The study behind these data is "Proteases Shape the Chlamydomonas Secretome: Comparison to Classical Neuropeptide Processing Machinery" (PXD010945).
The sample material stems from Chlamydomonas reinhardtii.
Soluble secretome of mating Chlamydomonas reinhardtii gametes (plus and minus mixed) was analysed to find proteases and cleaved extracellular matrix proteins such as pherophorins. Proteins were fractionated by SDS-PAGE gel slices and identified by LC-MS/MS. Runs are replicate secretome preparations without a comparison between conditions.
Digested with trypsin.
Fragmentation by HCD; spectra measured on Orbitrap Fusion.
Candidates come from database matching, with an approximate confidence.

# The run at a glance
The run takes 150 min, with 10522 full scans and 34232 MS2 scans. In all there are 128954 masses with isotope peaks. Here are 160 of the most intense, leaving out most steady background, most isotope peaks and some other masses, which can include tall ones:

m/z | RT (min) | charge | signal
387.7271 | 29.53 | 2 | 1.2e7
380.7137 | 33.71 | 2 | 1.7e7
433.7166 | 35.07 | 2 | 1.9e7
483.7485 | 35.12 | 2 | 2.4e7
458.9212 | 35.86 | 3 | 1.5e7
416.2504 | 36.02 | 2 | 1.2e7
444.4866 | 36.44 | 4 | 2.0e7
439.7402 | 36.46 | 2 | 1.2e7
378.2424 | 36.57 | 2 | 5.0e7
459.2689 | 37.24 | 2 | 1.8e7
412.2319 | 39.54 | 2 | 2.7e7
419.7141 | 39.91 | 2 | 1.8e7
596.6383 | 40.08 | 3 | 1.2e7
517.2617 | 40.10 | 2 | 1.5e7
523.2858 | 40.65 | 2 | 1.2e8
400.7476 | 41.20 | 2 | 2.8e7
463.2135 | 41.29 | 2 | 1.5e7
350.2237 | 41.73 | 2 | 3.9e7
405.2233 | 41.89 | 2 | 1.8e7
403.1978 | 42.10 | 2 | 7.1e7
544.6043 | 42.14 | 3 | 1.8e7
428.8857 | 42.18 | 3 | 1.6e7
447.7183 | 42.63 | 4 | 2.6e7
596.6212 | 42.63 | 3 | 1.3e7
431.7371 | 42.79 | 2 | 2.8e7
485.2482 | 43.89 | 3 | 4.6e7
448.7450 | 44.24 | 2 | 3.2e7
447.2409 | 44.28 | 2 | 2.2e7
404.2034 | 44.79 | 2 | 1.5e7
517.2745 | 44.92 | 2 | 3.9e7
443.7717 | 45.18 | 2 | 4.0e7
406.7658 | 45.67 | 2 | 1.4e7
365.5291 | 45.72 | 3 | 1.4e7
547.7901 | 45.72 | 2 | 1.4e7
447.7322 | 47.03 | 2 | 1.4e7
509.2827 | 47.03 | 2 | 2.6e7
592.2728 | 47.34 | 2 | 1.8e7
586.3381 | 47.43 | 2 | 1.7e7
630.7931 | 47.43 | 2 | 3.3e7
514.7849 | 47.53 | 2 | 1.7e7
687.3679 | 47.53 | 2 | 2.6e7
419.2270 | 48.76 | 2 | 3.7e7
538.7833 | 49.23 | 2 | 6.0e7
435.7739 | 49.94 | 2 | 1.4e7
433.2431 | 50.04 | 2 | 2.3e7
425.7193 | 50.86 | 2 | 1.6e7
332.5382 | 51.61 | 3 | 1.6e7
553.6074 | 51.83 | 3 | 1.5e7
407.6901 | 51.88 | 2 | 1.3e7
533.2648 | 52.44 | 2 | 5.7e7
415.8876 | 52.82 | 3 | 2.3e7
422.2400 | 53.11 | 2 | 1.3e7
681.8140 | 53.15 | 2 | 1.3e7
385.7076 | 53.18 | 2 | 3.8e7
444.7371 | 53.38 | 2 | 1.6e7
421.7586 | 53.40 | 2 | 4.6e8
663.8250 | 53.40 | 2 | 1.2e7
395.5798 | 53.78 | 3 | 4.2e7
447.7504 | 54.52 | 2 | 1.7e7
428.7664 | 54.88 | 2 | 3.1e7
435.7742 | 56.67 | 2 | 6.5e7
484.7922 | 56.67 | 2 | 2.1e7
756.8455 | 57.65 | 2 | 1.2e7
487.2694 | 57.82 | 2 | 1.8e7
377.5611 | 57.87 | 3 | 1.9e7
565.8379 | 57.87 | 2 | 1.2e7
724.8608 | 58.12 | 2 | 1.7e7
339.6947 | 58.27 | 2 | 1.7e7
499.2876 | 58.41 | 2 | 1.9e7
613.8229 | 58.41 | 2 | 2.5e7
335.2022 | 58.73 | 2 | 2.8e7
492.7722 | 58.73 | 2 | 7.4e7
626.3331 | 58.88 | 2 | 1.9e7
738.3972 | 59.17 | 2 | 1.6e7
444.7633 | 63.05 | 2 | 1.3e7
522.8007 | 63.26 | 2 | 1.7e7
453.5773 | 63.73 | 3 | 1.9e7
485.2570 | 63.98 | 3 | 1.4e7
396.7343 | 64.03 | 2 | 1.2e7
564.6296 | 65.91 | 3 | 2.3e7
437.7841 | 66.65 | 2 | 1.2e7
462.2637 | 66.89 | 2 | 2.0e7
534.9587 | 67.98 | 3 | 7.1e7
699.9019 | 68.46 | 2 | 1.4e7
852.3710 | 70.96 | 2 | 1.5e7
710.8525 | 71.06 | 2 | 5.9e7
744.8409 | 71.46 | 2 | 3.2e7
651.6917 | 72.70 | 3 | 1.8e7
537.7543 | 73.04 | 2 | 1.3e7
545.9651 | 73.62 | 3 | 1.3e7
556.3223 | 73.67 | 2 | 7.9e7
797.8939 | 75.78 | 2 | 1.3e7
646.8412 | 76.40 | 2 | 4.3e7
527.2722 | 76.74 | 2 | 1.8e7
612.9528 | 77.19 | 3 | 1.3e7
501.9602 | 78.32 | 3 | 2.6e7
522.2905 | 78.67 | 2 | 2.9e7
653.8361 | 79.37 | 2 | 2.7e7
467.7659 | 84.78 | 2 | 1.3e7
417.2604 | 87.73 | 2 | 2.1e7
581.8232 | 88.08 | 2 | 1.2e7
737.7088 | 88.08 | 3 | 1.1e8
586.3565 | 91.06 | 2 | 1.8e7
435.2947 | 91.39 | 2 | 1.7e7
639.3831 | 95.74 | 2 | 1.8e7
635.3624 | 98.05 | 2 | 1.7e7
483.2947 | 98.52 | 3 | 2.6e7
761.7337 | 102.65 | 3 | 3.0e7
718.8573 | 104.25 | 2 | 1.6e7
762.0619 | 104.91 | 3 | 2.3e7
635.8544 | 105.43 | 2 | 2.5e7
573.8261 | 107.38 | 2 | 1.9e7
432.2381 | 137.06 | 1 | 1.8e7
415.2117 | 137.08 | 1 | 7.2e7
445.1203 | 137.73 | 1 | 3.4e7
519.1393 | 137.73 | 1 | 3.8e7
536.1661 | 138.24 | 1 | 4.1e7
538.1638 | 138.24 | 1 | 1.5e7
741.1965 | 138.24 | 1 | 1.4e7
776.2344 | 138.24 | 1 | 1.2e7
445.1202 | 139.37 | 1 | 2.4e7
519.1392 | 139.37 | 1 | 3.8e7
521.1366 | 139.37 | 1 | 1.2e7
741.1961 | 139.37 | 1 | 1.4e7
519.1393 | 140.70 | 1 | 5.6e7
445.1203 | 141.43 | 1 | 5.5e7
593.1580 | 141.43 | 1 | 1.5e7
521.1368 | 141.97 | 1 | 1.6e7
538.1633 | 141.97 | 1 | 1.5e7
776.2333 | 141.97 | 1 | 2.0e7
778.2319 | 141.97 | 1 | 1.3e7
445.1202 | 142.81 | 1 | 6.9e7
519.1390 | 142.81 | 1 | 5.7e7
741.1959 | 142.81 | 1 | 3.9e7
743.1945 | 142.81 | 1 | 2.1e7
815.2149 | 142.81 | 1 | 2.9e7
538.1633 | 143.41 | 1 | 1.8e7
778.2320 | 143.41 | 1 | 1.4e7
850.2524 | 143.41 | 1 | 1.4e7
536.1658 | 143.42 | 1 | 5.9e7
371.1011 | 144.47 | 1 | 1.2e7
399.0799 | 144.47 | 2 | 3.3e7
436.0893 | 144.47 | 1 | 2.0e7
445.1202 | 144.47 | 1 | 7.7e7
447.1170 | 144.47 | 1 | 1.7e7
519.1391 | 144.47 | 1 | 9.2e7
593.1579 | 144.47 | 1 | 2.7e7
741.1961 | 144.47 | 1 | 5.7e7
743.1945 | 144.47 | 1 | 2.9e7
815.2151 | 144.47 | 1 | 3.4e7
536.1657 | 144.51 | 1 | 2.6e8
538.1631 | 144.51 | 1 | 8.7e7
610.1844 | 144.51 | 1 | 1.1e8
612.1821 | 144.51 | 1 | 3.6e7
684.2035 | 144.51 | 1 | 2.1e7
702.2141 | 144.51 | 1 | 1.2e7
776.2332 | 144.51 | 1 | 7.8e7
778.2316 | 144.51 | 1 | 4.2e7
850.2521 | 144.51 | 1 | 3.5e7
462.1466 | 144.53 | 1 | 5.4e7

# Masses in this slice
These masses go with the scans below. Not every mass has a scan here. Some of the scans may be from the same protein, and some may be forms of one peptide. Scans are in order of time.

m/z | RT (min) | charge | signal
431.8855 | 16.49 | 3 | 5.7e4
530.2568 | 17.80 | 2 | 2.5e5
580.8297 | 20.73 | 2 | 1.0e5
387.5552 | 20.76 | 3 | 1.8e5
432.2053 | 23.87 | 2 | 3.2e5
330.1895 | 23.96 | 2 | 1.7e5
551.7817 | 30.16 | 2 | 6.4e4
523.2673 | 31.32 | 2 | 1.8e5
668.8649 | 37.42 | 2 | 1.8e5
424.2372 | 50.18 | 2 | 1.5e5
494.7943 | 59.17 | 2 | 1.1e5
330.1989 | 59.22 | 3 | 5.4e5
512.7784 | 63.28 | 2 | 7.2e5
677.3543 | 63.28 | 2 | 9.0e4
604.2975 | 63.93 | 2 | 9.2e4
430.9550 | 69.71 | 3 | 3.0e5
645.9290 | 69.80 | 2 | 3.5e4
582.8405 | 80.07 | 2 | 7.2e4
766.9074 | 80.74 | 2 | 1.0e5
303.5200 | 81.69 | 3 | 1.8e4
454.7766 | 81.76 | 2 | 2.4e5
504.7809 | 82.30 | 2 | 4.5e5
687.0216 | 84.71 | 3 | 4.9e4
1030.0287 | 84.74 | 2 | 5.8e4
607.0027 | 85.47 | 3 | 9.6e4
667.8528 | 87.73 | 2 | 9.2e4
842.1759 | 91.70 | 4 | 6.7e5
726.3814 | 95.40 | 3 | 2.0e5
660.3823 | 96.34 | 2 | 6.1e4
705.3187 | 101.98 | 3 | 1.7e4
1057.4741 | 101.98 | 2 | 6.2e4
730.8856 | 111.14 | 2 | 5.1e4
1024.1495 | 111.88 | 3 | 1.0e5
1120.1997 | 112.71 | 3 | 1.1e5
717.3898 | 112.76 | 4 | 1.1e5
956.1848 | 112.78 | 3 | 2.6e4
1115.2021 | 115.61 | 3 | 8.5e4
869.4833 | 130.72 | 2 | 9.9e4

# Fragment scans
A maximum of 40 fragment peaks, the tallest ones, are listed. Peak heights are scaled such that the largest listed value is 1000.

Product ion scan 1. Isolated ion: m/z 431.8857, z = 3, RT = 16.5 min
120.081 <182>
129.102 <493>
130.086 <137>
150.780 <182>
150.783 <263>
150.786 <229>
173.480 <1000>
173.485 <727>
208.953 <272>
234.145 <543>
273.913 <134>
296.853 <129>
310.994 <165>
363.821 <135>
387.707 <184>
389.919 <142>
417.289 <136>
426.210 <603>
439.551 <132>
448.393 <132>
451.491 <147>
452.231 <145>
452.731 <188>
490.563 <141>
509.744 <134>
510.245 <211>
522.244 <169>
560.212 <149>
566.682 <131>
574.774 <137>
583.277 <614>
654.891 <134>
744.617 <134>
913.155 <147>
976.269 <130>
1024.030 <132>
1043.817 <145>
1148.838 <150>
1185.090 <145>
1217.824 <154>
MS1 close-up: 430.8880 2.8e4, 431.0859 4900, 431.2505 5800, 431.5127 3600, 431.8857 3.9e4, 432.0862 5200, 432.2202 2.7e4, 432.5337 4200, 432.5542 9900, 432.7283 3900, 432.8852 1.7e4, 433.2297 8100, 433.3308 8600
Peak labels:
y2 234.145
y7²⁺ 387.707
y8²⁺ 452.231
y9²⁺ 509.744
y10²⁺ 583.277
y1-H2O 129.102
y1-NH3 130.086
b9-NH3²⁺ 522.244
precursor-NH3³⁺ 426.210
imm. F 120.081
Possible peptides:
1. KFDEGRPTESK: very likely, 95%

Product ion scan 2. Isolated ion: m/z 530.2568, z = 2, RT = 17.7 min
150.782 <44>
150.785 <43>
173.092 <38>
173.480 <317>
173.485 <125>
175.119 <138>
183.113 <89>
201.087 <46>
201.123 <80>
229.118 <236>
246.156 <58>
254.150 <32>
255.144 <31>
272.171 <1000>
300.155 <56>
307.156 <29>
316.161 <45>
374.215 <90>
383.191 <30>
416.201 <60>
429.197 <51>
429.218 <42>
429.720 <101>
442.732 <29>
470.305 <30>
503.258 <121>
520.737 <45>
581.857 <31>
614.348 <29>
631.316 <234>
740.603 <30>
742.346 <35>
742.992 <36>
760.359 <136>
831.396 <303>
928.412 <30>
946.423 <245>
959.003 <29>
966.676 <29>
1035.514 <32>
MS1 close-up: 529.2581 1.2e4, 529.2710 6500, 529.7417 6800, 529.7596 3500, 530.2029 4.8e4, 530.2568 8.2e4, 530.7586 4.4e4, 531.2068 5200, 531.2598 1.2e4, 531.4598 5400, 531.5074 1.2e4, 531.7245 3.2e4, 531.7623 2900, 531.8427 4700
Peak labels:
y1 175.119
y2 246.156
y3 374.215
y4 503.258
y5 631.316
y5²⁺ 316.161
y6 760.359
y7 831.396
y7²⁺ 416.201
y8 946.423
b2 229.118
b3 300.155
b4 429.197
y5-H2O²⁺ 307.156
y6-H2O 742.346
y8-H2O 928.412
a2 201.123
internal AE-CO 173.092
internal AE 201.087
Possible peptides:
1. LDAEQEQAR: near certain, 99%

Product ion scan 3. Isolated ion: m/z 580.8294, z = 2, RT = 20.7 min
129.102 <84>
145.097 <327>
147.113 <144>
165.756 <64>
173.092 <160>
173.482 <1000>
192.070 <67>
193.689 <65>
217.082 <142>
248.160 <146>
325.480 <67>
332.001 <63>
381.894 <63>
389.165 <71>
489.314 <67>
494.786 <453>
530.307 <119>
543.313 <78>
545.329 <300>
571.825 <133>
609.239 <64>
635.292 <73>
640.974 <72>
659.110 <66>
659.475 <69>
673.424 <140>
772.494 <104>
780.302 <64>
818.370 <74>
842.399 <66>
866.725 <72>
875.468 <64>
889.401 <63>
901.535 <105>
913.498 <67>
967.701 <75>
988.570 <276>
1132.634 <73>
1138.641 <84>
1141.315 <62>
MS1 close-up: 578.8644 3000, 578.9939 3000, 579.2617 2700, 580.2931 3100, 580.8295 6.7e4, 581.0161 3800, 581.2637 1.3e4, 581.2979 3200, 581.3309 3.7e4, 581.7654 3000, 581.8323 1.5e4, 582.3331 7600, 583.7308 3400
Peak labels:
y1 147.113
y2 248.160
y5 545.329
y6 673.424
y7 772.494
y8 901.535
y9 988.570
y9²⁺ 494.786
y10²⁺ 530.307
b2 173.092
b4 389.165
b9 913.498
y1-H2O 129.102
a2 145.097
precursor-H2O²⁺ 571.825
internal SE 217.082
Possible peptides:
1. TASEVKPTVTK: near certain, 99%

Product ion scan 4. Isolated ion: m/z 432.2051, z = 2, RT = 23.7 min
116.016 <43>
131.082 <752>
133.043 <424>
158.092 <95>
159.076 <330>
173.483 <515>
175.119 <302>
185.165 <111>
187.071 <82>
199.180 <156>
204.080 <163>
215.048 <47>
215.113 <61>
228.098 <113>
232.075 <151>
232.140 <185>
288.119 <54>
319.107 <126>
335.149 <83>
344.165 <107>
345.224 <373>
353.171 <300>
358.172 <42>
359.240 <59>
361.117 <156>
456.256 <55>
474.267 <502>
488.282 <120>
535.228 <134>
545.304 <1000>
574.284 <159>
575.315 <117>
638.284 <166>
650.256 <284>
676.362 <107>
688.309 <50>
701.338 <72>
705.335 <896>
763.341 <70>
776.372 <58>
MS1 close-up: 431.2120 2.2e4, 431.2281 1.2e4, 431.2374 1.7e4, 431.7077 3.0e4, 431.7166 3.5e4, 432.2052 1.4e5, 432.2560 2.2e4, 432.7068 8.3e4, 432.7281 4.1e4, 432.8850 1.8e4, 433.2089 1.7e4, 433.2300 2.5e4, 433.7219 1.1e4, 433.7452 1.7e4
Peak labels:
y1 175.119
y2 232.140
y3 345.224
y4 474.267
y5 545.304
y6 705.335
y6²⁺ 353.171
y7 776.372
b2 159.076
b3 319.107
y1-NH3 158.092
y2-NH3 215.113
y4-H2O 456.256
y6-NH3 688.309
y6-H2O²⁺ 344.165
a2 131.082
internal AC[Carbamidomethyl]-CO 204.080
internal AC[Carbamidomethyl] 232.075
internal C[Carbamidomethyl]AE 361.117
imm. C(cam) 133.043
Possible peptides:
1. SAC[Carbamidomethyl]AELGR: near certain, 99%

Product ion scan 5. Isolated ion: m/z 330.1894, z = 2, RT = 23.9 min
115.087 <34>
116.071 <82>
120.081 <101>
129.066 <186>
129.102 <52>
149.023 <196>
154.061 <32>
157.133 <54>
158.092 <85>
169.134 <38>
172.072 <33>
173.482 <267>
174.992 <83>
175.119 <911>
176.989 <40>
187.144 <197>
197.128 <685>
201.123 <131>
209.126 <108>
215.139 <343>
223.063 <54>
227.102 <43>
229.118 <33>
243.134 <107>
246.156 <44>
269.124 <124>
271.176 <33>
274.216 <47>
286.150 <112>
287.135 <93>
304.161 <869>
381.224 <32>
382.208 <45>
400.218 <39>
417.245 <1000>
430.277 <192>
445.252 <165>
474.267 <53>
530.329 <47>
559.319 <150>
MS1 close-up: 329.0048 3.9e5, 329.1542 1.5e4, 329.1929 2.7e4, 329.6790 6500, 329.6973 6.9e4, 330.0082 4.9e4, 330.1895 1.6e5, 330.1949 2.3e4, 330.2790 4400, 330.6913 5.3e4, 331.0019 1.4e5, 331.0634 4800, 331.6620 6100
Peak labels: none
Possible peptides: no peptide assigned

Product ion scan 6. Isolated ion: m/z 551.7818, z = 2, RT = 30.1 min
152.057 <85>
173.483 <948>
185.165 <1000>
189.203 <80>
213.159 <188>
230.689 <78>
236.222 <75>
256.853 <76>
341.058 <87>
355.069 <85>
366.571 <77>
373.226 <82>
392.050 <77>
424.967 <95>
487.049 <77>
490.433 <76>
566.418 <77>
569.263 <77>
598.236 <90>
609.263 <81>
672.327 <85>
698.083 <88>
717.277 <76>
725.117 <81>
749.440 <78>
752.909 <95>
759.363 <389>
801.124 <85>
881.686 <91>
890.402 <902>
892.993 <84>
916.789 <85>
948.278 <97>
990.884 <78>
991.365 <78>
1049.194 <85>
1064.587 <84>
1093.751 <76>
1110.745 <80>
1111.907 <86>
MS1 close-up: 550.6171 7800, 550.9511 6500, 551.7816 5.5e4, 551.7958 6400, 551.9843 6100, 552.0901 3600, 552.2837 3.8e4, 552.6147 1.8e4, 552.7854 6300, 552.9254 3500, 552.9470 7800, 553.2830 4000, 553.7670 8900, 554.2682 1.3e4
Peak labels:
y6 672.327
y7 759.363
y8 890.402
b2 213.159
a2 185.165
Possible peptides:
1. VIMSGNQEPK: very likely, 90%

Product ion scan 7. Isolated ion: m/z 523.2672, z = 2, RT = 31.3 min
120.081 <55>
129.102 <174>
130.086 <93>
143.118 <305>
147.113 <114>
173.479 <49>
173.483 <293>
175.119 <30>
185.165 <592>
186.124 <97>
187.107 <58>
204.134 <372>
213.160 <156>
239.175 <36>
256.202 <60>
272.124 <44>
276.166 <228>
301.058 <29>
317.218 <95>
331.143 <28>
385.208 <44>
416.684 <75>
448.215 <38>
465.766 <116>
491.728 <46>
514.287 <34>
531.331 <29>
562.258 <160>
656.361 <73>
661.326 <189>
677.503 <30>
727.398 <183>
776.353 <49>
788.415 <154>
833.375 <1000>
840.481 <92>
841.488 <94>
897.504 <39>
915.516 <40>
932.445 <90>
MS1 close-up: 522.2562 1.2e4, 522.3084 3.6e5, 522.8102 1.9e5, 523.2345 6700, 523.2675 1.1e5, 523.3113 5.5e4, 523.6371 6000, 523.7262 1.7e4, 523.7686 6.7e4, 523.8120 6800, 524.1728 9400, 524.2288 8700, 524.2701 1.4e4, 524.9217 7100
Peak labels:
y1 175.119
y2 276.166
y4 448.215
y5 562.258
y6 661.326
y7 776.353
y8 833.375
y9 932.445
b2 213.160
b4 385.208
a2 185.165
internal VGD 272.124
Possible peptides:
1. LVGDVNGDTR: near certain, 99%

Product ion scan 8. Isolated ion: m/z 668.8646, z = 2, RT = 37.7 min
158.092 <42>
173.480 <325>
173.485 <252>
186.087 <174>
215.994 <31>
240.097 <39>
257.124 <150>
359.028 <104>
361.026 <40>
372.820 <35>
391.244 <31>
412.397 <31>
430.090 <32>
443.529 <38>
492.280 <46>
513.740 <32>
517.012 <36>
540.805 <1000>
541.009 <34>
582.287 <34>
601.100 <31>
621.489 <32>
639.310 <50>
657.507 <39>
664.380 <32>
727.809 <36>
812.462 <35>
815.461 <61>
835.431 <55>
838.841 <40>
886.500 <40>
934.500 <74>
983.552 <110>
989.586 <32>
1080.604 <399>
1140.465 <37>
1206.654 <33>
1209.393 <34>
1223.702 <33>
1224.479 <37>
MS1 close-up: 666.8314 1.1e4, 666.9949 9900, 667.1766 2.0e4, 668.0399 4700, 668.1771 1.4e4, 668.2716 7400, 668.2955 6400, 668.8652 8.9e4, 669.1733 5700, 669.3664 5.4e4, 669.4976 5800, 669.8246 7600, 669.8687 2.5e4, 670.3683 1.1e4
Peak labels:
y9 815.461
y10 886.500
y11 983.552
y11²⁺ 492.280
y12 1080.604
y12²⁺ 540.805
b2 186.087
b3 257.124
b3-NH3 240.097
a2 158.092
Possible peptides:
1. NAAPPASGTAGPVVK: very likely, 90%

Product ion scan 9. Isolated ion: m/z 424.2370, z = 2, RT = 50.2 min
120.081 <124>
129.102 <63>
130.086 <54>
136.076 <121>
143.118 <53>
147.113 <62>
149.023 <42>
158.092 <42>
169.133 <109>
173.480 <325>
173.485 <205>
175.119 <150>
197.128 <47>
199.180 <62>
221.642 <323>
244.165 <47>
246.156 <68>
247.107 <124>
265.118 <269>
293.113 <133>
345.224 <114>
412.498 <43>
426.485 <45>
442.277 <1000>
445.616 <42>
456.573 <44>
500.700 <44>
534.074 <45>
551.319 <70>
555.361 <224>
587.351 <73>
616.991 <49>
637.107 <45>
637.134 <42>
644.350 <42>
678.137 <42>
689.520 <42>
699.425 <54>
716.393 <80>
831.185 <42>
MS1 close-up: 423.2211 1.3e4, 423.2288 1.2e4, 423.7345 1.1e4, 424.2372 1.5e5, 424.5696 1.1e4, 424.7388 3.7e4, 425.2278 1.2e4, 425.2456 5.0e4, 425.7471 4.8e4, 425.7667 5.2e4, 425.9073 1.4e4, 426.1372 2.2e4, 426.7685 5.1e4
Peak labels:
y1 175.119
y2 246.156
y3 345.224
y4 442.277
y4²⁺ 221.642
y5 555.361
b2 293.113
y1-NH3 158.092
a2 265.118
internal PV-CO 169.133
internal PV 197.128
imm. Y 136.076
Possible peptides:
1. EYLPVAR: near certain, 98%

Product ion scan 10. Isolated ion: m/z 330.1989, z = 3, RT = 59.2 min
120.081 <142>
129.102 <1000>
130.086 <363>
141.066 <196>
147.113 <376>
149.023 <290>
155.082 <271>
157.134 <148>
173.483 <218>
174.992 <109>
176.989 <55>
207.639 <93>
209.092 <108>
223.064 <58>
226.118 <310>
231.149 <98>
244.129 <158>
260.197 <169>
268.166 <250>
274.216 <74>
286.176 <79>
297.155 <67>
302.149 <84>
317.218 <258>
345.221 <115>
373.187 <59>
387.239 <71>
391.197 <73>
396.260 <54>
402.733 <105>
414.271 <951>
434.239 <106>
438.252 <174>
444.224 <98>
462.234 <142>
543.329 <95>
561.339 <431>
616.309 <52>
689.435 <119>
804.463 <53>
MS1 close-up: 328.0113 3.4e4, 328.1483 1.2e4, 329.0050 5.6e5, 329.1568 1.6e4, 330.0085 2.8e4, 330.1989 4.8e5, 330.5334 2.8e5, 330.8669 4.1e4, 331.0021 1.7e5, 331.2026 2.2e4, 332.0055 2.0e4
Peak labels:
y1 147.113
y2 260.197
y3 317.218
y4 414.271
y4²⁺ 207.639
y5 561.339
y6 689.435
y6²⁺ 345.221
y7 804.463
y7²⁺ 402.733
y8²⁺ 438.252
y1-H2O 129.102
y1-NH3 130.086
y4-H2O 396.260
a2 157.134
internal PG 155.082
internal DK 244.129
internal PGL 268.166
internal FPG 302.149
internal DKF 391.197
internal ADKF 462.234
imm. F 120.081
Possible peptides:
1. LADKFPGLK: near certain, 99%

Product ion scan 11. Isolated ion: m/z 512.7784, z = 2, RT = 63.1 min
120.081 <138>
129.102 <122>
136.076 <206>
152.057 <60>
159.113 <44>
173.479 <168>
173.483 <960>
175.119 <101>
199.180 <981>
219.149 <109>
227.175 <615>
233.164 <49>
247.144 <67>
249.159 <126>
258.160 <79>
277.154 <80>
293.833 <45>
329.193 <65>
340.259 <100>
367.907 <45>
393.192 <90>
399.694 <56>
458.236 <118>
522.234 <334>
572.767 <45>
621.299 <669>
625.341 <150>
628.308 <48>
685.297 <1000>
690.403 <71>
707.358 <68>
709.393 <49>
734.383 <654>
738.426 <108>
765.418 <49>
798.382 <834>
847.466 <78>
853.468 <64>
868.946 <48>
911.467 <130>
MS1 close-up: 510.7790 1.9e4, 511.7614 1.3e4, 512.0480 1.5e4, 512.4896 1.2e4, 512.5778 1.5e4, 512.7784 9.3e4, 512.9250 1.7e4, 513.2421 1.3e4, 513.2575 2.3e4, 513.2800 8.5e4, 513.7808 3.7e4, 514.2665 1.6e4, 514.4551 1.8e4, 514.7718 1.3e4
Peak labels:
y1 175.119
y3 393.192
y4 522.234
y5 685.297
y6 798.382
y6²⁺ 399.694
y7 911.467
b2 227.175
b3 340.259
y3-CH4SO 329.193
y4-CH4SO 458.236
y5-CH4SO 621.299
y6-CH4SO 734.383
y7-CH4SO 847.466
a2 199.180
internal IY-CO 249.159
internal IY 277.154
imm. Y 136.076
Possible peptides:
1. LLIYEAM[Oxidation]R: near certain, 99%

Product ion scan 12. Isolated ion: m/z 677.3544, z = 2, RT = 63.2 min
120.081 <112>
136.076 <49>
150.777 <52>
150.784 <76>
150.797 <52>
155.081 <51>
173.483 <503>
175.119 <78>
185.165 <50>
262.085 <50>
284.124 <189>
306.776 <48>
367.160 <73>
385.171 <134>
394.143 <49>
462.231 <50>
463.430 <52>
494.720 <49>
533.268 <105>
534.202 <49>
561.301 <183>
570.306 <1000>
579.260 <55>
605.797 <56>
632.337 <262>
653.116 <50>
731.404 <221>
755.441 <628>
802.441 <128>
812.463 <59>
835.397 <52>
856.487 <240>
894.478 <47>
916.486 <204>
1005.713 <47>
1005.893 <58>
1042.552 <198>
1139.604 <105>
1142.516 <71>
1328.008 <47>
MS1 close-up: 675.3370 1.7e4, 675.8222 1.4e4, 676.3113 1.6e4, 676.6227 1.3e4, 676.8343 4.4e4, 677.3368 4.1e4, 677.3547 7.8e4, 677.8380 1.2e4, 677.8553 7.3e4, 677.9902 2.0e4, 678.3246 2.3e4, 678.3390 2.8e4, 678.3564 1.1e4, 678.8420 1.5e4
Peak labels:
y1 175.119
y7 755.441
y8 856.487
y10 1042.552
y11 1139.604
y11²⁺ 570.306
y11-H2O²⁺ 561.301
internal PG 155.081
internal PGE 284.124
internal PGET 385.171
Possible peptides:
1. VDPGETPEAALVR: very likely, 90%
Looks chimeric with: AAFM[Oxidation]NAVVAATDR, 2+, precursor 676.83. Ions: y4 462.231, y5 533.268, y6 632.337, y7 731.404, y8 802.441, y9 916.486

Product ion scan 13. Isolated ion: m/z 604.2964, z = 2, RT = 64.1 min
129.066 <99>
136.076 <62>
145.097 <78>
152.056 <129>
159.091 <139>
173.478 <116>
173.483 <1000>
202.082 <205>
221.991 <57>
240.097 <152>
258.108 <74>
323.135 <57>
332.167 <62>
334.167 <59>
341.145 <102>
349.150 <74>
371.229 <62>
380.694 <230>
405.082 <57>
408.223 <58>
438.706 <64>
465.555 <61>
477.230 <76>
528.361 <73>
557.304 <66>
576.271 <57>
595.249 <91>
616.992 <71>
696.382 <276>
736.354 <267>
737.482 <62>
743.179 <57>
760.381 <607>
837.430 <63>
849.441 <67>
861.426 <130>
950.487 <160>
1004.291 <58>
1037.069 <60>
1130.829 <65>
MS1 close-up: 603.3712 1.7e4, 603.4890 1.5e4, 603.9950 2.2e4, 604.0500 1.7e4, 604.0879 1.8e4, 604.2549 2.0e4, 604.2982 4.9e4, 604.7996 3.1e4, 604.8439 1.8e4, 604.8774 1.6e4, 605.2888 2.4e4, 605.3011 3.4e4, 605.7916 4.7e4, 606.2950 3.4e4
Peak labels:
y6 736.354
y7 849.441
y8 950.487
b2 258.108
y3-H2O 371.229
b2-H2O 240.097
b3-H2O 341.145
Possible peptides:
1. EQTITMDELK: very likely, 90%

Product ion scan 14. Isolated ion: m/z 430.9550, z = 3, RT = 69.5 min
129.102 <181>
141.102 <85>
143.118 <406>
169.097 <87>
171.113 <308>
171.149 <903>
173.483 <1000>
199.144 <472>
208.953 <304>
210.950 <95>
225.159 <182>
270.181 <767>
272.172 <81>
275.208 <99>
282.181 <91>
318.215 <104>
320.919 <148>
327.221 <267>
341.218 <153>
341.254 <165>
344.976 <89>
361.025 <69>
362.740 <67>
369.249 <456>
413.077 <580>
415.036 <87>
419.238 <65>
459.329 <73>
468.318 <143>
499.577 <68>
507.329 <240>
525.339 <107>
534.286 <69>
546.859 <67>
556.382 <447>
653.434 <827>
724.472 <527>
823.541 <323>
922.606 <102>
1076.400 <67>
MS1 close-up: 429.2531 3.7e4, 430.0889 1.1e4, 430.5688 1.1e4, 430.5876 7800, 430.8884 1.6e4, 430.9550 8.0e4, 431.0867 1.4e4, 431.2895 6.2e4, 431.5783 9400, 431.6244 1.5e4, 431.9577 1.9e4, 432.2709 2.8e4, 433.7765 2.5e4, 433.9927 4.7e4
Peak labels:
y2 275.208
y4 459.329
y5 556.382
y6 653.434
y6²⁺ 327.221
y7 724.472
y7²⁺ 362.740
y8 823.541
y9 922.606
y11²⁺ 546.859
b2 199.144
b3 270.181
b4 369.249
b5 468.318
y1-H2O 129.102
a2 171.149
a4 341.254
internal AP-CO 141.102
internal VA-CO 143.118
internal AP 169.097
internal VA 171.113
internal PAL 282.181
internal PPALK 507.329
Possible peptides:
1. VVAVVVAPPALKK: near certain, 99%

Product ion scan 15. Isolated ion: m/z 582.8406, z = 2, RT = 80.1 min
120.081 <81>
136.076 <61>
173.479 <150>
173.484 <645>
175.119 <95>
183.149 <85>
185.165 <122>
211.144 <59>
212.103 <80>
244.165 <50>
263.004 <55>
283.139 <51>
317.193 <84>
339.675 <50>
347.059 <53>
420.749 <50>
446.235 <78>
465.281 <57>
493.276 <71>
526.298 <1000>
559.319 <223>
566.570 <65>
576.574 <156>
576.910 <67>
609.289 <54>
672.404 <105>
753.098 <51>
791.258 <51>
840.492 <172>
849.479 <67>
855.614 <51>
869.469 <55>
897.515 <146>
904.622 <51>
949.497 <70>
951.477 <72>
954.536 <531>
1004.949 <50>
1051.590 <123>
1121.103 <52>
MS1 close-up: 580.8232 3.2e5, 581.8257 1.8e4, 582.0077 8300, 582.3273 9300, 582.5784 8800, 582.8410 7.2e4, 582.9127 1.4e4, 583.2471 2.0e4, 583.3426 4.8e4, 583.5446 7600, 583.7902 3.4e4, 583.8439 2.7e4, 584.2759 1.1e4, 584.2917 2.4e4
Peak labels:
y1 175.119
y3 317.193
y4 446.235
y5 559.319
y6 672.404
y8 840.492
y8²⁺ 420.749
y9 897.515
y10 954.536
y11 1051.590
y11²⁺ 526.298
b2 211.144
b6 493.276
a2 183.149
a6 465.281
internal PGG 212.103
internal GGPA 283.139
Possible peptides:
1. LPGGPALLEAAR: near certain, 99%

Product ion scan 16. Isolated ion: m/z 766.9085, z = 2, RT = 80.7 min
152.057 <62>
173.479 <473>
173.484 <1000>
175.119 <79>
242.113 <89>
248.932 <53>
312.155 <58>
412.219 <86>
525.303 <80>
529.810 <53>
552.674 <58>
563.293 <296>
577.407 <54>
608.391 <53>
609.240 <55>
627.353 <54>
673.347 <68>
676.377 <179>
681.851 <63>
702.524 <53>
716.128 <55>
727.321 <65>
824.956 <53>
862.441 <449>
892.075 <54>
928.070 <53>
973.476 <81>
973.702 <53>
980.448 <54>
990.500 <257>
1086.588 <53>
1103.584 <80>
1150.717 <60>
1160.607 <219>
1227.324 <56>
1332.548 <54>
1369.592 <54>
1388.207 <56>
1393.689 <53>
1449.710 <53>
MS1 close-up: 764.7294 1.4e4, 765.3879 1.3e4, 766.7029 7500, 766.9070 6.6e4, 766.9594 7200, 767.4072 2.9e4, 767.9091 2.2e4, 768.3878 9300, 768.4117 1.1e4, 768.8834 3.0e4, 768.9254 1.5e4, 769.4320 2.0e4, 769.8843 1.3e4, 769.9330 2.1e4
Peak labels:
y1 175.119
y5 563.293
y6 676.377
y8 862.441
y9 990.500
y10 1103.584
y11 1160.607
y13²⁺ 681.851
y9-NH3 973.476
b5-H2O 412.219
b6-H2O 525.303
Possible peptides:
1. GLTTGLQGELPAGYR: near certain, 99%

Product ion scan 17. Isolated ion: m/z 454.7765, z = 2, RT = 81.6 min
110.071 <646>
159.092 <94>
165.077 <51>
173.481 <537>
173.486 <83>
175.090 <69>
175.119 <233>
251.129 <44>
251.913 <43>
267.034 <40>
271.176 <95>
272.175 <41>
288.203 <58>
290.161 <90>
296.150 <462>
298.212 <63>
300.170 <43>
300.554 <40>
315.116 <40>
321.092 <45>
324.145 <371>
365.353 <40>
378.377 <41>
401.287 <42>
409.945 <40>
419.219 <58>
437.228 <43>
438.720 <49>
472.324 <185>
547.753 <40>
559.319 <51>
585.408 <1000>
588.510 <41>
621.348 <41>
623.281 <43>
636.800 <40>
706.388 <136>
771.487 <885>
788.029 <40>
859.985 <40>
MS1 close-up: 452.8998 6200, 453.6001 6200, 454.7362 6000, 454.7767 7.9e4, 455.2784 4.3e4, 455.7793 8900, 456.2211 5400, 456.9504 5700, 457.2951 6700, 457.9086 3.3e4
Peak labels:
y1 175.119
y2 288.203
y3 401.287
y4 472.324
y5 585.408
y6 771.487
b2 324.145
b3 437.228
b5 621.348
y2-NH3 271.176
b3-H2O 419.219
a2 296.150
internal WL-CO 272.175
internal LAI 298.212
internal WL 300.170
imm. H 110.071
imm. W 159.092
Possible peptides:
1. HWLAILR: near certain, 99%

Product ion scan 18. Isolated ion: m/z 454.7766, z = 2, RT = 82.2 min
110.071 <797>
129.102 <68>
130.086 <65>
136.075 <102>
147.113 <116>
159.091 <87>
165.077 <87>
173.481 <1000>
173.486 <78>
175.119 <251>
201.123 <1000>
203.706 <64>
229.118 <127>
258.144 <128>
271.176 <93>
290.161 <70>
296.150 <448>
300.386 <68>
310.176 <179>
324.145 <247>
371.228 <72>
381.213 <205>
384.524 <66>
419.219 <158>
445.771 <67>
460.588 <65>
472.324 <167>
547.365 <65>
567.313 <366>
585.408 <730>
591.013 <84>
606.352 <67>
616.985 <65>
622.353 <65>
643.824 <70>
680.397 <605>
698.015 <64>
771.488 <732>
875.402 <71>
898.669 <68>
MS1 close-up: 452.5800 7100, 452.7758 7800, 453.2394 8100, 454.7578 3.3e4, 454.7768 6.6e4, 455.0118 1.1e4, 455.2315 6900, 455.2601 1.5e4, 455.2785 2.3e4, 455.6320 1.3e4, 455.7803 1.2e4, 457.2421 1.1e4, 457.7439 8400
Same precursor as scan 17. The peaks in common include that scan's b2, y1, y4, y5 and y6.
Peak labels:
y1 175.119
y4 472.324
y5 585.408
y6 771.488
b2 324.145
y2-NH3 271.176
b3-H2O 419.219
a2 296.150
precursor-H2O²⁺ 445.771
imm. H 110.071
imm. W 159.091
Possible peptides:
1. HWLAILR: near certain, 99%

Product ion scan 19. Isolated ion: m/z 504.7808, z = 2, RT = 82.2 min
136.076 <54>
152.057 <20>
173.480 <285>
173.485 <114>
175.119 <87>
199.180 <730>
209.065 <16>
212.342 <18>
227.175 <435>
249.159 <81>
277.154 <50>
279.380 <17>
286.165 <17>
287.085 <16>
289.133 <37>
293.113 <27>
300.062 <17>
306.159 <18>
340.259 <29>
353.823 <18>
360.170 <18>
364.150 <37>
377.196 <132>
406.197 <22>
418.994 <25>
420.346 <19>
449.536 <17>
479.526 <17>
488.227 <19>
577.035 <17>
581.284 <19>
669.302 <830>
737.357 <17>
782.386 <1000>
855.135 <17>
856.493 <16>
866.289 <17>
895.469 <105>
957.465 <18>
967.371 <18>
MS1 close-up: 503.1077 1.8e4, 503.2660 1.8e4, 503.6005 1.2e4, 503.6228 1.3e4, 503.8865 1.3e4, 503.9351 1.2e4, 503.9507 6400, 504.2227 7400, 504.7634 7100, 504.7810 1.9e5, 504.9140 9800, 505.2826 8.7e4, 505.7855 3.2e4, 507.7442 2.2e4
Relative to scan 11, this peptide measures about 16.00 Da lighter. Recurring here: that scan's b2, b3 and y1. Moved by the same mass: that scan's y3 to 377.196, y5 to 669.302, y6 to 782.386, y7 to 895.469.
Peak labels:
y1 175.119
y2 306.159
y3 377.196
y5 669.302
y6 782.386
y7 895.469
b2 227.175
b3 340.259
y2-NH3 289.133
y3-NH3 360.170
y4-H2O 488.227
a2 199.180
internal IY-CO 249.159
internal IY 277.154
internal YE 293.113
internal YEA 364.150
internal IYE 406.197
imm. Y 136.076
Possible peptides:
1. LLIYEAMR: near certain, 98%

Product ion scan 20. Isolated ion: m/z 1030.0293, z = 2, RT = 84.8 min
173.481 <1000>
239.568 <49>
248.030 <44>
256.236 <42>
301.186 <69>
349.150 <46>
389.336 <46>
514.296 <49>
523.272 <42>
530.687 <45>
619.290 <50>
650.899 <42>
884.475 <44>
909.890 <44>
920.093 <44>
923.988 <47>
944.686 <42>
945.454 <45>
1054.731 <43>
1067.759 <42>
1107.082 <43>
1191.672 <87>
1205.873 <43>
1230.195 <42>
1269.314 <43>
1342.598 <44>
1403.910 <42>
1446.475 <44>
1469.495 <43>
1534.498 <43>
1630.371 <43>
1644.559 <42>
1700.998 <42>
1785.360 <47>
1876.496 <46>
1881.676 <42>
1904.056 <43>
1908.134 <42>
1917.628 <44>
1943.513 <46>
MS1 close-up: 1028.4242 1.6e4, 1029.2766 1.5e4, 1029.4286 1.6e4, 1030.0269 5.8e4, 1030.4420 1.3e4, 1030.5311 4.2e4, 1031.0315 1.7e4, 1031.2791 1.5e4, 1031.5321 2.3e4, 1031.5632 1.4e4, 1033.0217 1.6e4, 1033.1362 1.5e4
Peak labels:
y3 301.186
y6 514.296
y10 884.475
y13 1191.672
b3 349.150
Possible peptides:
1. NAYGPYTTPLPAEAVAAAPGK: very likely, 90%

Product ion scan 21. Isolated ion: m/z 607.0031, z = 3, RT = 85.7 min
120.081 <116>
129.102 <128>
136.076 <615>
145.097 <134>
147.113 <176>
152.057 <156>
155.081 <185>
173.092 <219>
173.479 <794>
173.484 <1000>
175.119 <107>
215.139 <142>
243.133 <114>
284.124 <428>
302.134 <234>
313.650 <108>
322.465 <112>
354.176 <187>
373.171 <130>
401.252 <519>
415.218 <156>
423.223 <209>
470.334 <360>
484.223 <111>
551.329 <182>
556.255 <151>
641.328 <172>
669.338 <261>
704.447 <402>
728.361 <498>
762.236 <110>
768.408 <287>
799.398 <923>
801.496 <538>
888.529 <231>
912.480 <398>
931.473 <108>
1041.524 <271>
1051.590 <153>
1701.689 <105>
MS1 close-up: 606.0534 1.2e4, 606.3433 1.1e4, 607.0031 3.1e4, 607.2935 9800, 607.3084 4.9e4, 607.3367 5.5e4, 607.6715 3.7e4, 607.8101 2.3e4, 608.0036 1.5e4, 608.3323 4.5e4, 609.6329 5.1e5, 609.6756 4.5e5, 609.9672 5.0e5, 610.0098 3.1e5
Peak labels:
y1 147.113
y4 470.334
y6 704.447
y7 801.496
y7²⁺ 401.252
y8 888.529
y9 1051.590
b5 556.255
b6 669.338
b7 768.408
b8 931.473
y1-H2O 129.102
internal PQQ 354.176
imm. Y 136.076
Possible peptides:
1. APQQMLVYSPPHPLIK: near certain, 99%

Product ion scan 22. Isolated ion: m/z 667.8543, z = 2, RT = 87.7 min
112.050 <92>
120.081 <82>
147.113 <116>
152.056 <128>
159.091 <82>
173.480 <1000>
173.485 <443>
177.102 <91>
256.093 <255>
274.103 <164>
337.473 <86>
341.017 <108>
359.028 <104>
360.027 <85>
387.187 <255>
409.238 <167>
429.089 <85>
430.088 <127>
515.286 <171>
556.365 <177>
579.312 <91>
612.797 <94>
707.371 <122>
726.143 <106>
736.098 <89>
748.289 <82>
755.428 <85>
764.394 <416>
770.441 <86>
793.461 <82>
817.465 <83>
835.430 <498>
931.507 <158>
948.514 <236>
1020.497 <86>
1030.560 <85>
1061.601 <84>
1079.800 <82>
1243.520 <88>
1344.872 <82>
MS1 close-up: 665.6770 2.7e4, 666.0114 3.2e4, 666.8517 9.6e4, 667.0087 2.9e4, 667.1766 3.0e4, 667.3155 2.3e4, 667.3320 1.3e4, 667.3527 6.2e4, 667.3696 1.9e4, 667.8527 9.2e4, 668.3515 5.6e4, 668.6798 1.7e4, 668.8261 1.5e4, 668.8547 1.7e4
Peak labels:
y1 147.113
y5 579.312
y7 707.371
y8 764.394
y9 835.430
y10 948.514
y11 1061.601
b3 274.103
b4 387.187
b3-H2O 256.093
imm. F 120.081
Possible peptides:
1. GSELIAGGADGFLK: near certain, 99%

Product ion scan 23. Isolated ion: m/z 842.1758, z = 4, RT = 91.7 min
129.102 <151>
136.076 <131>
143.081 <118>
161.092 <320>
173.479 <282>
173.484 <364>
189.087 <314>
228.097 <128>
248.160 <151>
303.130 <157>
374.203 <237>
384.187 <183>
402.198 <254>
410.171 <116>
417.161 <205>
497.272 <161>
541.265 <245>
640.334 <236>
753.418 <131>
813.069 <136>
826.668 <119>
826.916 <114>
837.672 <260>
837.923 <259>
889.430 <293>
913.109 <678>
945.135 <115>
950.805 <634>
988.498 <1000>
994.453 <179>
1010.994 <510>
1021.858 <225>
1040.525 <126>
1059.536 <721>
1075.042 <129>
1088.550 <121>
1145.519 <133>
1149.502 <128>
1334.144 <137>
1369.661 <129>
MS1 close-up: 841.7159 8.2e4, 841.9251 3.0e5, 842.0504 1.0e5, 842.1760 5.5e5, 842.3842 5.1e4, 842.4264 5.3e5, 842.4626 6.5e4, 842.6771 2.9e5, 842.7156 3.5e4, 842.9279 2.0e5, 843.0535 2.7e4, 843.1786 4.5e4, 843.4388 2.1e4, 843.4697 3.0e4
Peak labels: none
Possible peptides: no confident match

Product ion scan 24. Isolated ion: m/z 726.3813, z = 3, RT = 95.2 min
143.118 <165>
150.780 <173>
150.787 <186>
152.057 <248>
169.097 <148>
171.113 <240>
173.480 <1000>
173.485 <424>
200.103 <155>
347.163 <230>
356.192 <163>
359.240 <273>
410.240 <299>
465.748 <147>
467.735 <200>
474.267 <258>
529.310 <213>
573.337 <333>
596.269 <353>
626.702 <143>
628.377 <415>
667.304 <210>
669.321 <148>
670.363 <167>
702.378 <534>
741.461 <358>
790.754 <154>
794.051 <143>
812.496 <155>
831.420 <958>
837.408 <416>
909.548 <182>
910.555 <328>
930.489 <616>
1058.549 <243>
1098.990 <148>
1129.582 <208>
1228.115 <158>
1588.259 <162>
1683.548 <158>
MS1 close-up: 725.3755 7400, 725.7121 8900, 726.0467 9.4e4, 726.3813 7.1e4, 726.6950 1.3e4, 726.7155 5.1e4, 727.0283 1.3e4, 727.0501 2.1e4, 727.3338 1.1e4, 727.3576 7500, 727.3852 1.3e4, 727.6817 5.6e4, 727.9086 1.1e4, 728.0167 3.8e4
Peak labels: none
Possible peptides: unknown

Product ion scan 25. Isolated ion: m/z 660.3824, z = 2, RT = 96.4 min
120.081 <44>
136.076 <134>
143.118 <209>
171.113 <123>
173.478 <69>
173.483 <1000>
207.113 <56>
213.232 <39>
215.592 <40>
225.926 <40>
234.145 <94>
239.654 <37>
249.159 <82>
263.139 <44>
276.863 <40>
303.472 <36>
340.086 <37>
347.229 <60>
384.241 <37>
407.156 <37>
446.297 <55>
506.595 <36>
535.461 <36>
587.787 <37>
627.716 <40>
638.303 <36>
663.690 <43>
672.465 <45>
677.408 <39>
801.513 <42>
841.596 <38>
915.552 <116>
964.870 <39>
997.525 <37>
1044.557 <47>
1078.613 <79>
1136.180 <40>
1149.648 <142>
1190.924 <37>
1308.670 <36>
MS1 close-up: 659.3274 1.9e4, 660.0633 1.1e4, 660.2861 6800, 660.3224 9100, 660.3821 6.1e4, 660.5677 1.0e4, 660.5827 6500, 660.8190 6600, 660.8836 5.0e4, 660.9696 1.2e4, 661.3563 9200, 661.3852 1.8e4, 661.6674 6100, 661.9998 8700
Peak labels:
y2 234.145
y3 347.229
y4 446.297
y6 672.465
y7 801.513
y8 915.552
y9 1078.613
y10 1149.648
b2 171.113
a2 143.118
internal YNE 407.156
imm. Y 136.076
Possible peptides:
1. AVAYNELLVLSK: near certain, 99%

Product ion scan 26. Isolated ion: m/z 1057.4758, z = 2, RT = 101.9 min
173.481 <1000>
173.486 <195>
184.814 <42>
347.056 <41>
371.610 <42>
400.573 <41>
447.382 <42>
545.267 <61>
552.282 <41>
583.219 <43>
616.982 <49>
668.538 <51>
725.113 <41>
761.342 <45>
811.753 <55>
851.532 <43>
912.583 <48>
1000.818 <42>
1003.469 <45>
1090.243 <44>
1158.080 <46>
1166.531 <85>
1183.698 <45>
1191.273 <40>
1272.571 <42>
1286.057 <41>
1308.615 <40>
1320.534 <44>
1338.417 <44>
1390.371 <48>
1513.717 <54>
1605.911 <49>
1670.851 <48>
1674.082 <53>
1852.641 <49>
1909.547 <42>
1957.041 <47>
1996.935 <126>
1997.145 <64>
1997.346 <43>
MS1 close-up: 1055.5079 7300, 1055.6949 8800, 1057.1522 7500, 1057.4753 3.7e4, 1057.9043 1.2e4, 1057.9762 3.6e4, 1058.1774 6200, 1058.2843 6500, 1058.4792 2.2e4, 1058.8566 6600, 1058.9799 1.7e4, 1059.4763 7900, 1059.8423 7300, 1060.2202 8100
Peak labels:
y5 545.267
y7 761.342
y9 1003.469
y10 1166.531
y13 1513.717
b5-H2O 583.219
Possible peptides:
1. EC[Carbamidomethyl]PDVSFLYLETDGSPER: very likely, 90%

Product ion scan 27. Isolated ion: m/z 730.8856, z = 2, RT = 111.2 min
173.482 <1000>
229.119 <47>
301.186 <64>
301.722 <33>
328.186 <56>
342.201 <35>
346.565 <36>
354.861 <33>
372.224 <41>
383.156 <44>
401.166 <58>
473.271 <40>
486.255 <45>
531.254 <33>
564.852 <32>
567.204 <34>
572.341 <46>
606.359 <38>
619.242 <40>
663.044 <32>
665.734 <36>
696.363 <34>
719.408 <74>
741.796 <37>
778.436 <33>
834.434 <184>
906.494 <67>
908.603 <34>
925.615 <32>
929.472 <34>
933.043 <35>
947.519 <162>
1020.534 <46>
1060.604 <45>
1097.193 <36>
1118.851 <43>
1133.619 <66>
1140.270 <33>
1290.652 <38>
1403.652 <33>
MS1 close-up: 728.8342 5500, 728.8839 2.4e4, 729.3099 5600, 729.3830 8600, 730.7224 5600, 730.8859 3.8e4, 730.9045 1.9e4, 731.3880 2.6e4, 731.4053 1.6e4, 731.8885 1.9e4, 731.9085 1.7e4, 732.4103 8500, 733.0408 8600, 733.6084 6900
Peak labels:
y3 301.186
y4 372.224
y5 473.271
y6 572.341
y7 719.408
y8 834.434
y9 947.519
y10 1060.604
y12 1290.652
b4 401.166
b4-H2O 383.156
internal DLL 342.201
Possible peptides:
1. IGDDLLDFVTAGPK: near certain, 99%

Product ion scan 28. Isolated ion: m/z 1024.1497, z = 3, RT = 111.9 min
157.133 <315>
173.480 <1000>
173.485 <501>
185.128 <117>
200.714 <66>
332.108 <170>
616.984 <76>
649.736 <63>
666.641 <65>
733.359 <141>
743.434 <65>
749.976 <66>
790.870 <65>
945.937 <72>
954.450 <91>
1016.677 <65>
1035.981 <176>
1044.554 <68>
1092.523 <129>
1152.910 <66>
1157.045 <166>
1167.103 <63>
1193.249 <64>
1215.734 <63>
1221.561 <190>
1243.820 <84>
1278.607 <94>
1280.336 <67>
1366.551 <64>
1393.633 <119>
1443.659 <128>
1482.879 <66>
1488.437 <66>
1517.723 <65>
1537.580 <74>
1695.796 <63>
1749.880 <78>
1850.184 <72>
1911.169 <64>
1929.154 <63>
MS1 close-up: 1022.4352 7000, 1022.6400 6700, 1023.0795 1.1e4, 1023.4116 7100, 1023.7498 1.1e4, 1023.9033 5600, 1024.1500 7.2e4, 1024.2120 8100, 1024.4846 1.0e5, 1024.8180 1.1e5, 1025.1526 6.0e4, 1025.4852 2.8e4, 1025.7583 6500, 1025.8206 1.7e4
Peak labels:
y12²⁺ 733.359
y13²⁺ 790.870
y16²⁺ 954.450
y17²⁺ 1035.981
y18²⁺ 1092.523
y19²⁺ 1157.045
y20²⁺ 1221.561
y24²⁺ 1443.659
b2 185.128
y16-NH3²⁺ 945.937
a2 157.133
internal TDD 332.108
Possible peptides:
1. ALTDDLEELYQQADPEKDNLC[Carbamidomethyl]LYGTR: very likely, 90%

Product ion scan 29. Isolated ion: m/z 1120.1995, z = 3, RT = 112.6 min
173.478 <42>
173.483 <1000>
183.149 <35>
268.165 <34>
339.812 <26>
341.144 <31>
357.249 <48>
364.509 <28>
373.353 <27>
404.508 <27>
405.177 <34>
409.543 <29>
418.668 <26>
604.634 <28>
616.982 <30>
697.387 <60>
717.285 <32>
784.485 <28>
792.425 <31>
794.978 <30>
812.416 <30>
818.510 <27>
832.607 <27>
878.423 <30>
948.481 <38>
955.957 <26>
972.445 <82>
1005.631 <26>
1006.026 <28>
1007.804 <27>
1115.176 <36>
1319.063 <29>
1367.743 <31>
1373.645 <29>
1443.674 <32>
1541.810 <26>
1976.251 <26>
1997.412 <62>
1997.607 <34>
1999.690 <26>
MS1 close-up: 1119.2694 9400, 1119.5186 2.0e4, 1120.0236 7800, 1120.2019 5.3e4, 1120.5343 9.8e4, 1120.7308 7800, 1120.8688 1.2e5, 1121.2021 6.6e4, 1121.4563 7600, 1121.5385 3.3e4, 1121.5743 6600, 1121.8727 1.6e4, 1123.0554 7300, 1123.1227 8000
Peak labels:
y3 357.249
y6 697.387
y7 812.416
y8 972.445
y13 1443.674
b3 405.177
Possible peptides:
1. EFQPTM[Oxidation]EQQVETPLGAIADATIC[Carbamidomethyl]DPDQPIK: toss-up, 60%

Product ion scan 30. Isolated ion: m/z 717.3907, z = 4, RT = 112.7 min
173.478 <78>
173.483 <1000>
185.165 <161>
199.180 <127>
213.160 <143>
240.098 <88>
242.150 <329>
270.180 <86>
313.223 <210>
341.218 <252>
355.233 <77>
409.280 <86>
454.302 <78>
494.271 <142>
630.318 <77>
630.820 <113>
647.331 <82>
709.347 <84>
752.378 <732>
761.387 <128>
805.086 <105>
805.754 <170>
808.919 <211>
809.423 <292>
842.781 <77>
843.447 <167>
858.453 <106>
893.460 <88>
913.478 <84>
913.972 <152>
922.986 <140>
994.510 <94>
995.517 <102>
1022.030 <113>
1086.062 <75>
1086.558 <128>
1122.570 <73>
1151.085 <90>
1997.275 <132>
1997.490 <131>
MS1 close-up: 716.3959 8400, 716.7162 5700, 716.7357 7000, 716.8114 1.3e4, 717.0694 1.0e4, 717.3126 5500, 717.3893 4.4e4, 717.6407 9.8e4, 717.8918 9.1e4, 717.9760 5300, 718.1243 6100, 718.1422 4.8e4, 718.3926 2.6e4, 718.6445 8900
Peak labels:
y4 494.271
y7 893.460
y8 994.510
y9 1122.570
y10²⁺ 630.318
y12²⁺ 752.378
y13²⁺ 808.919
y14²⁺ 858.453
y17²⁺ 1022.030
y18²⁺ 1086.062
y20³⁺ 805.086
y21³⁺ 842.781
b3 242.150
b4 341.218
b5 454.302
y15-H2O²⁺ 913.478
y15-NH3²⁺ 913.972
a4 313.223
internal LV-CO 185.165
internal LV 213.160
internal GLV 270.180
y10²⁺ iso1 630.820
y13²⁺ iso1 809.423
y8 iso1 995.517
y18²⁺ iso1 1086.558
Possible peptides:
1. AGLVLLEQAQQVLPFHQTYHVGYVR: near certain, 99%

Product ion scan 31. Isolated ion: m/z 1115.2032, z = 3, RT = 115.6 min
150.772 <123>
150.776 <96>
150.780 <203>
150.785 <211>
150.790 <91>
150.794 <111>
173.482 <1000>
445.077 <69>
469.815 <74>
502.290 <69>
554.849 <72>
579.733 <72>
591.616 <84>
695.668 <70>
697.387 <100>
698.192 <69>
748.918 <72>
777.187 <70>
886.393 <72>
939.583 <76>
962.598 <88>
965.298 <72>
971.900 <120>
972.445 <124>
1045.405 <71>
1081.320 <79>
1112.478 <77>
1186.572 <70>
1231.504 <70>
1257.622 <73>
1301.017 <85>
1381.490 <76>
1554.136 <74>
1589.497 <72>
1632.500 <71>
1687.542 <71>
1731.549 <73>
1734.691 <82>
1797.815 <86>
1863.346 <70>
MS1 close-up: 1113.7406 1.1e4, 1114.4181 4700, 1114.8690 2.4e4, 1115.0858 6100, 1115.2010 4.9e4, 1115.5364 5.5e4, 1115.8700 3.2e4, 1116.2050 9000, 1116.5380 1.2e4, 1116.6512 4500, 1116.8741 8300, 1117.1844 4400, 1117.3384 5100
Peak labels:
y6 697.387
y8 972.445
y10 1186.572
y11 1257.622
Possible peptides:
1. EFQPTMEQQVETPLGAIADATIC[Carbamidomethyl]DPDQPIK via the M+1 peak: toss-up, 60%

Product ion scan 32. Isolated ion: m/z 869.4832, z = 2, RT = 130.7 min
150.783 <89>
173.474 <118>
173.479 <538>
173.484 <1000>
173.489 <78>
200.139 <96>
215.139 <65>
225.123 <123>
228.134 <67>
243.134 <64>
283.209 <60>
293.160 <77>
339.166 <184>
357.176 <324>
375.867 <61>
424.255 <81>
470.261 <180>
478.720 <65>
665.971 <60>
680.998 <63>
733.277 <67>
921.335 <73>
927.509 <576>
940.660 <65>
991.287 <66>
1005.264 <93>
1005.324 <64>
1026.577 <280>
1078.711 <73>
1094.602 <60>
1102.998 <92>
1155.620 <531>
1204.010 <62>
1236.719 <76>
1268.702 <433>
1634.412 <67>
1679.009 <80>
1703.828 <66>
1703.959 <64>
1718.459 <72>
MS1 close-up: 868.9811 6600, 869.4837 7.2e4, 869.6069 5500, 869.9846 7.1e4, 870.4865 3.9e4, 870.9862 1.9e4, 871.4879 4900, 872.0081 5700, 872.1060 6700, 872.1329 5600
Peak labels:
y7 927.509
y8 1026.577
y9 1155.620
y10 1268.702
b2 243.134
b3 357.176
b4 470.261
b2-H2O 225.123
b3-H2O 339.166
a2 215.139
internal LN-CO 200.139
internal LN 228.134
Possible peptides:
1. ELNIIEVPTFIFFR: very likely, 90%

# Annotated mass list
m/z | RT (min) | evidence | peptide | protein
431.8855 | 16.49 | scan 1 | KFDEGRPTESK | Alfin N-terminal domain-containing protein (A0A2K3DJ15)
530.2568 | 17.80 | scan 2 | LDAEQEQAR | Thioredoxin domain-containing protein (A0A2K3CY77)
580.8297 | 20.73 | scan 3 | TASEVKPTVTK | Transcriptional regulatory protein (A0A2K3E242)
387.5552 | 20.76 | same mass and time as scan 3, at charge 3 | TASEVKPTVTK | Transcriptional regulatory protein (A0A2K3E242)
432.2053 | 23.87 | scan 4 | SAC[Carbamidomethyl]AELGR | uracil phosphoribosyltransferase (A0A2K3D7Z5)
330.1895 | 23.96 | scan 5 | unassigned | -
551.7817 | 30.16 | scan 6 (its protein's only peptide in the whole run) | VIMSGNQEPK | CR084 protein (Q84X70) (rests on one peptide)
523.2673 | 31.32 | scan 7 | LVGDVNGDTR | Thioredoxin domain-containing protein (A0A2K3CY77)
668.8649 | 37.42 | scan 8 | NAAPPASGTAGPVVK | Alfin N-terminal domain-containing protein (A0A2K3DJ15)
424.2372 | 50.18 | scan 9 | EYLPVAR | Protein kinase domain-containing protein (A0A2K3DZ53)
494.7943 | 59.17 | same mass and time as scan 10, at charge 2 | LADKFPGLK | uracil phosphoribosyltransferase (A0A2K3D7Z5)
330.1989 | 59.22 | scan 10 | LADKFPGLK | uracil phosphoribosyltransferase (A0A2K3D7Z5)
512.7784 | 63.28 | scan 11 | LLIYEAM[Oxidation]R | uracil phosphoribosyltransferase (A0A2K3D7Z5)
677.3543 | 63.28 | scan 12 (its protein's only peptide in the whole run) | VDPGETPEAALVR | 8-oxo-dGTP diphosphatase (A0A2K3DTJ0) (rests on one peptide)
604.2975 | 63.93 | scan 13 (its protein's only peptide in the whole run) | EQTITMDELK | Ferredoxin-thioredoxin reductase catalytic chain, chloroplastic (A8IWK2) (rests on one peptide)
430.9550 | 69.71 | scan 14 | VVAVVVAPPALKK | uracil phosphoribosyltransferase (A0A2K3D7Z5)
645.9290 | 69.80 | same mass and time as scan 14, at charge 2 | VVAVVVAPPALKK | uracil phosphoribosyltransferase (A0A2K3D7Z5)
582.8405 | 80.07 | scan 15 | LPGGPALLEAAR | NAD(P)-binding domain-containing protein (A0A2K3E1Q4)
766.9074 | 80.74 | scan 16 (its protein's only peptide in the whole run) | GLTTGLQGELPAGYR | RRM domain-containing protein (A0A2K3DKE3) (rests on one peptide)
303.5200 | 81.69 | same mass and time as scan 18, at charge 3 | HWLAILR | uracil phosphoribosyltransferase (A0A2K3D7Z5)
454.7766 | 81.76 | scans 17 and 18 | HWLAILR | uracil phosphoribosyltransferase (A0A2K3D7Z5)
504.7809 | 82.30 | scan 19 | LLIYEAMR | uracil phosphoribosyltransferase (A0A2K3D7Z5)
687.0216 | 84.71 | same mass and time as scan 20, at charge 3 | NAYGPYTTPLPAEAVAAAPGK | NAD(P)-binding domain-containing protein (A0A2K3E1Q4)
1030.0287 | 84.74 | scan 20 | NAYGPYTTPLPAEAVAAAPGK | NAD(P)-binding domain-containing protein (A0A2K3E1Q4)
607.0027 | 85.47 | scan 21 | APQQMLVYSPPHPLIK | uracil phosphoribosyltransferase (A0A2K3D7Z5)
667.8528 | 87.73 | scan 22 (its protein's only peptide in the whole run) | GSELIAGGADGFLK | RRM domain-containing protein (A0A2K3E1R0) (rests on one peptide)
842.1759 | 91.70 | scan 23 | unassigned | -
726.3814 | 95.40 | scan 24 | unassigned | -
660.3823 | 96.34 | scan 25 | AVAYNELLVLSK | Protein kinase domain-containing protein (A0A2K3DZ53)
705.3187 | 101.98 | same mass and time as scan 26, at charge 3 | EC[Carbamidomethyl]PDVSFLYLETDGSPER | Thioredoxin domain-containing protein (A0A2K3CY77)
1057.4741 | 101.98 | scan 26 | EC[Carbamidomethyl]PDVSFLYLETDGSPER | Thioredoxin domain-containing protein (A0A2K3CY77)
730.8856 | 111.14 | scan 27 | IGDDLLDFVTAGPK | NAD(P)-binding domain-containing protein (A0A2K3E1Q4)
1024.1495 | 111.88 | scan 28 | ALTDDLEELYQQADPEKDNLC[Carbamidomethyl]LYGTR | Alfin N-terminal domain-containing protein (A0A2K3DJ15)
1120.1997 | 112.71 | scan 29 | EFQPTM[Oxidation]EQQVETPLGAIADATIC[Carbamidomethyl]DPDQPIK (uncertain) | uracil phosphoribosyltransferase (A0A2K3D7Z5), if the peptide is right
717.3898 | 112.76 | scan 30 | AGLVLLEQAQQVLPFHQTYHVGYVR | uracil phosphoribosyltransferase (A0A2K3D7Z5)
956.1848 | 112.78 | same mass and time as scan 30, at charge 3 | AGLVLLEQAQQVLPFHQTYHVGYVR | uracil phosphoribosyltransferase (A0A2K3D7Z5)
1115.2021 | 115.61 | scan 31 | EFQPTMEQQVETPLGAIADATIC[Carbamidomethyl]DPDQPIK via the M+1 peak (uncertain) | uracil phosphoribosyltransferase (A0A2K3D7Z5), if the peptide is right
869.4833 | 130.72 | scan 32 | ELNIIEVPTFIFFR | Thioredoxin domain-containing protein (A0A2K3CY77)

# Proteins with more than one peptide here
- Scans 1, 8 and 28: 3 peptides of Alfin N-terminal domain-containing protein (CHLRE_07g320950v5, A0A2K3DJ15). These scans cover residues 25-50, 139-153 and 156-166 of its 238 residues.
- Scans 2, 7, 26 and 32: 4 peptides of Thioredoxin domain-containing protein (CHLRE_14g624201v5, A0A2K3CY77). These scans cover residues 135-143, 161-178, 297-306 and 311-324 of its 380 residues.
- Scans 4, 10, 11, 14, 17, 18, 19, 21 and 30: 7 peptides of uracil phosphoribosyltransferase (CHLRE_11g467778v5, A0A2K3D7Z5). These scans cover residues 46-68, 79-94, 131-155 and 209-230 of its 264 residues. Scans 29 and 31 may belong here too.
- Scans 9 and 25: 2 peptides of Protein kinase domain-containing protein (CHLRE_03g204300v5, A0A2K3DZ53). These scans cover residues 163-181 of its 460 residues.
- Scans 15, 20 and 27: 3 peptides of NAD(P)-binding domain-containing protein (CHLRE_02g095133v5, A0A2K3E1Q4). These scans cover residues 40-53, 122-142 and 156-167 of its 314 residues.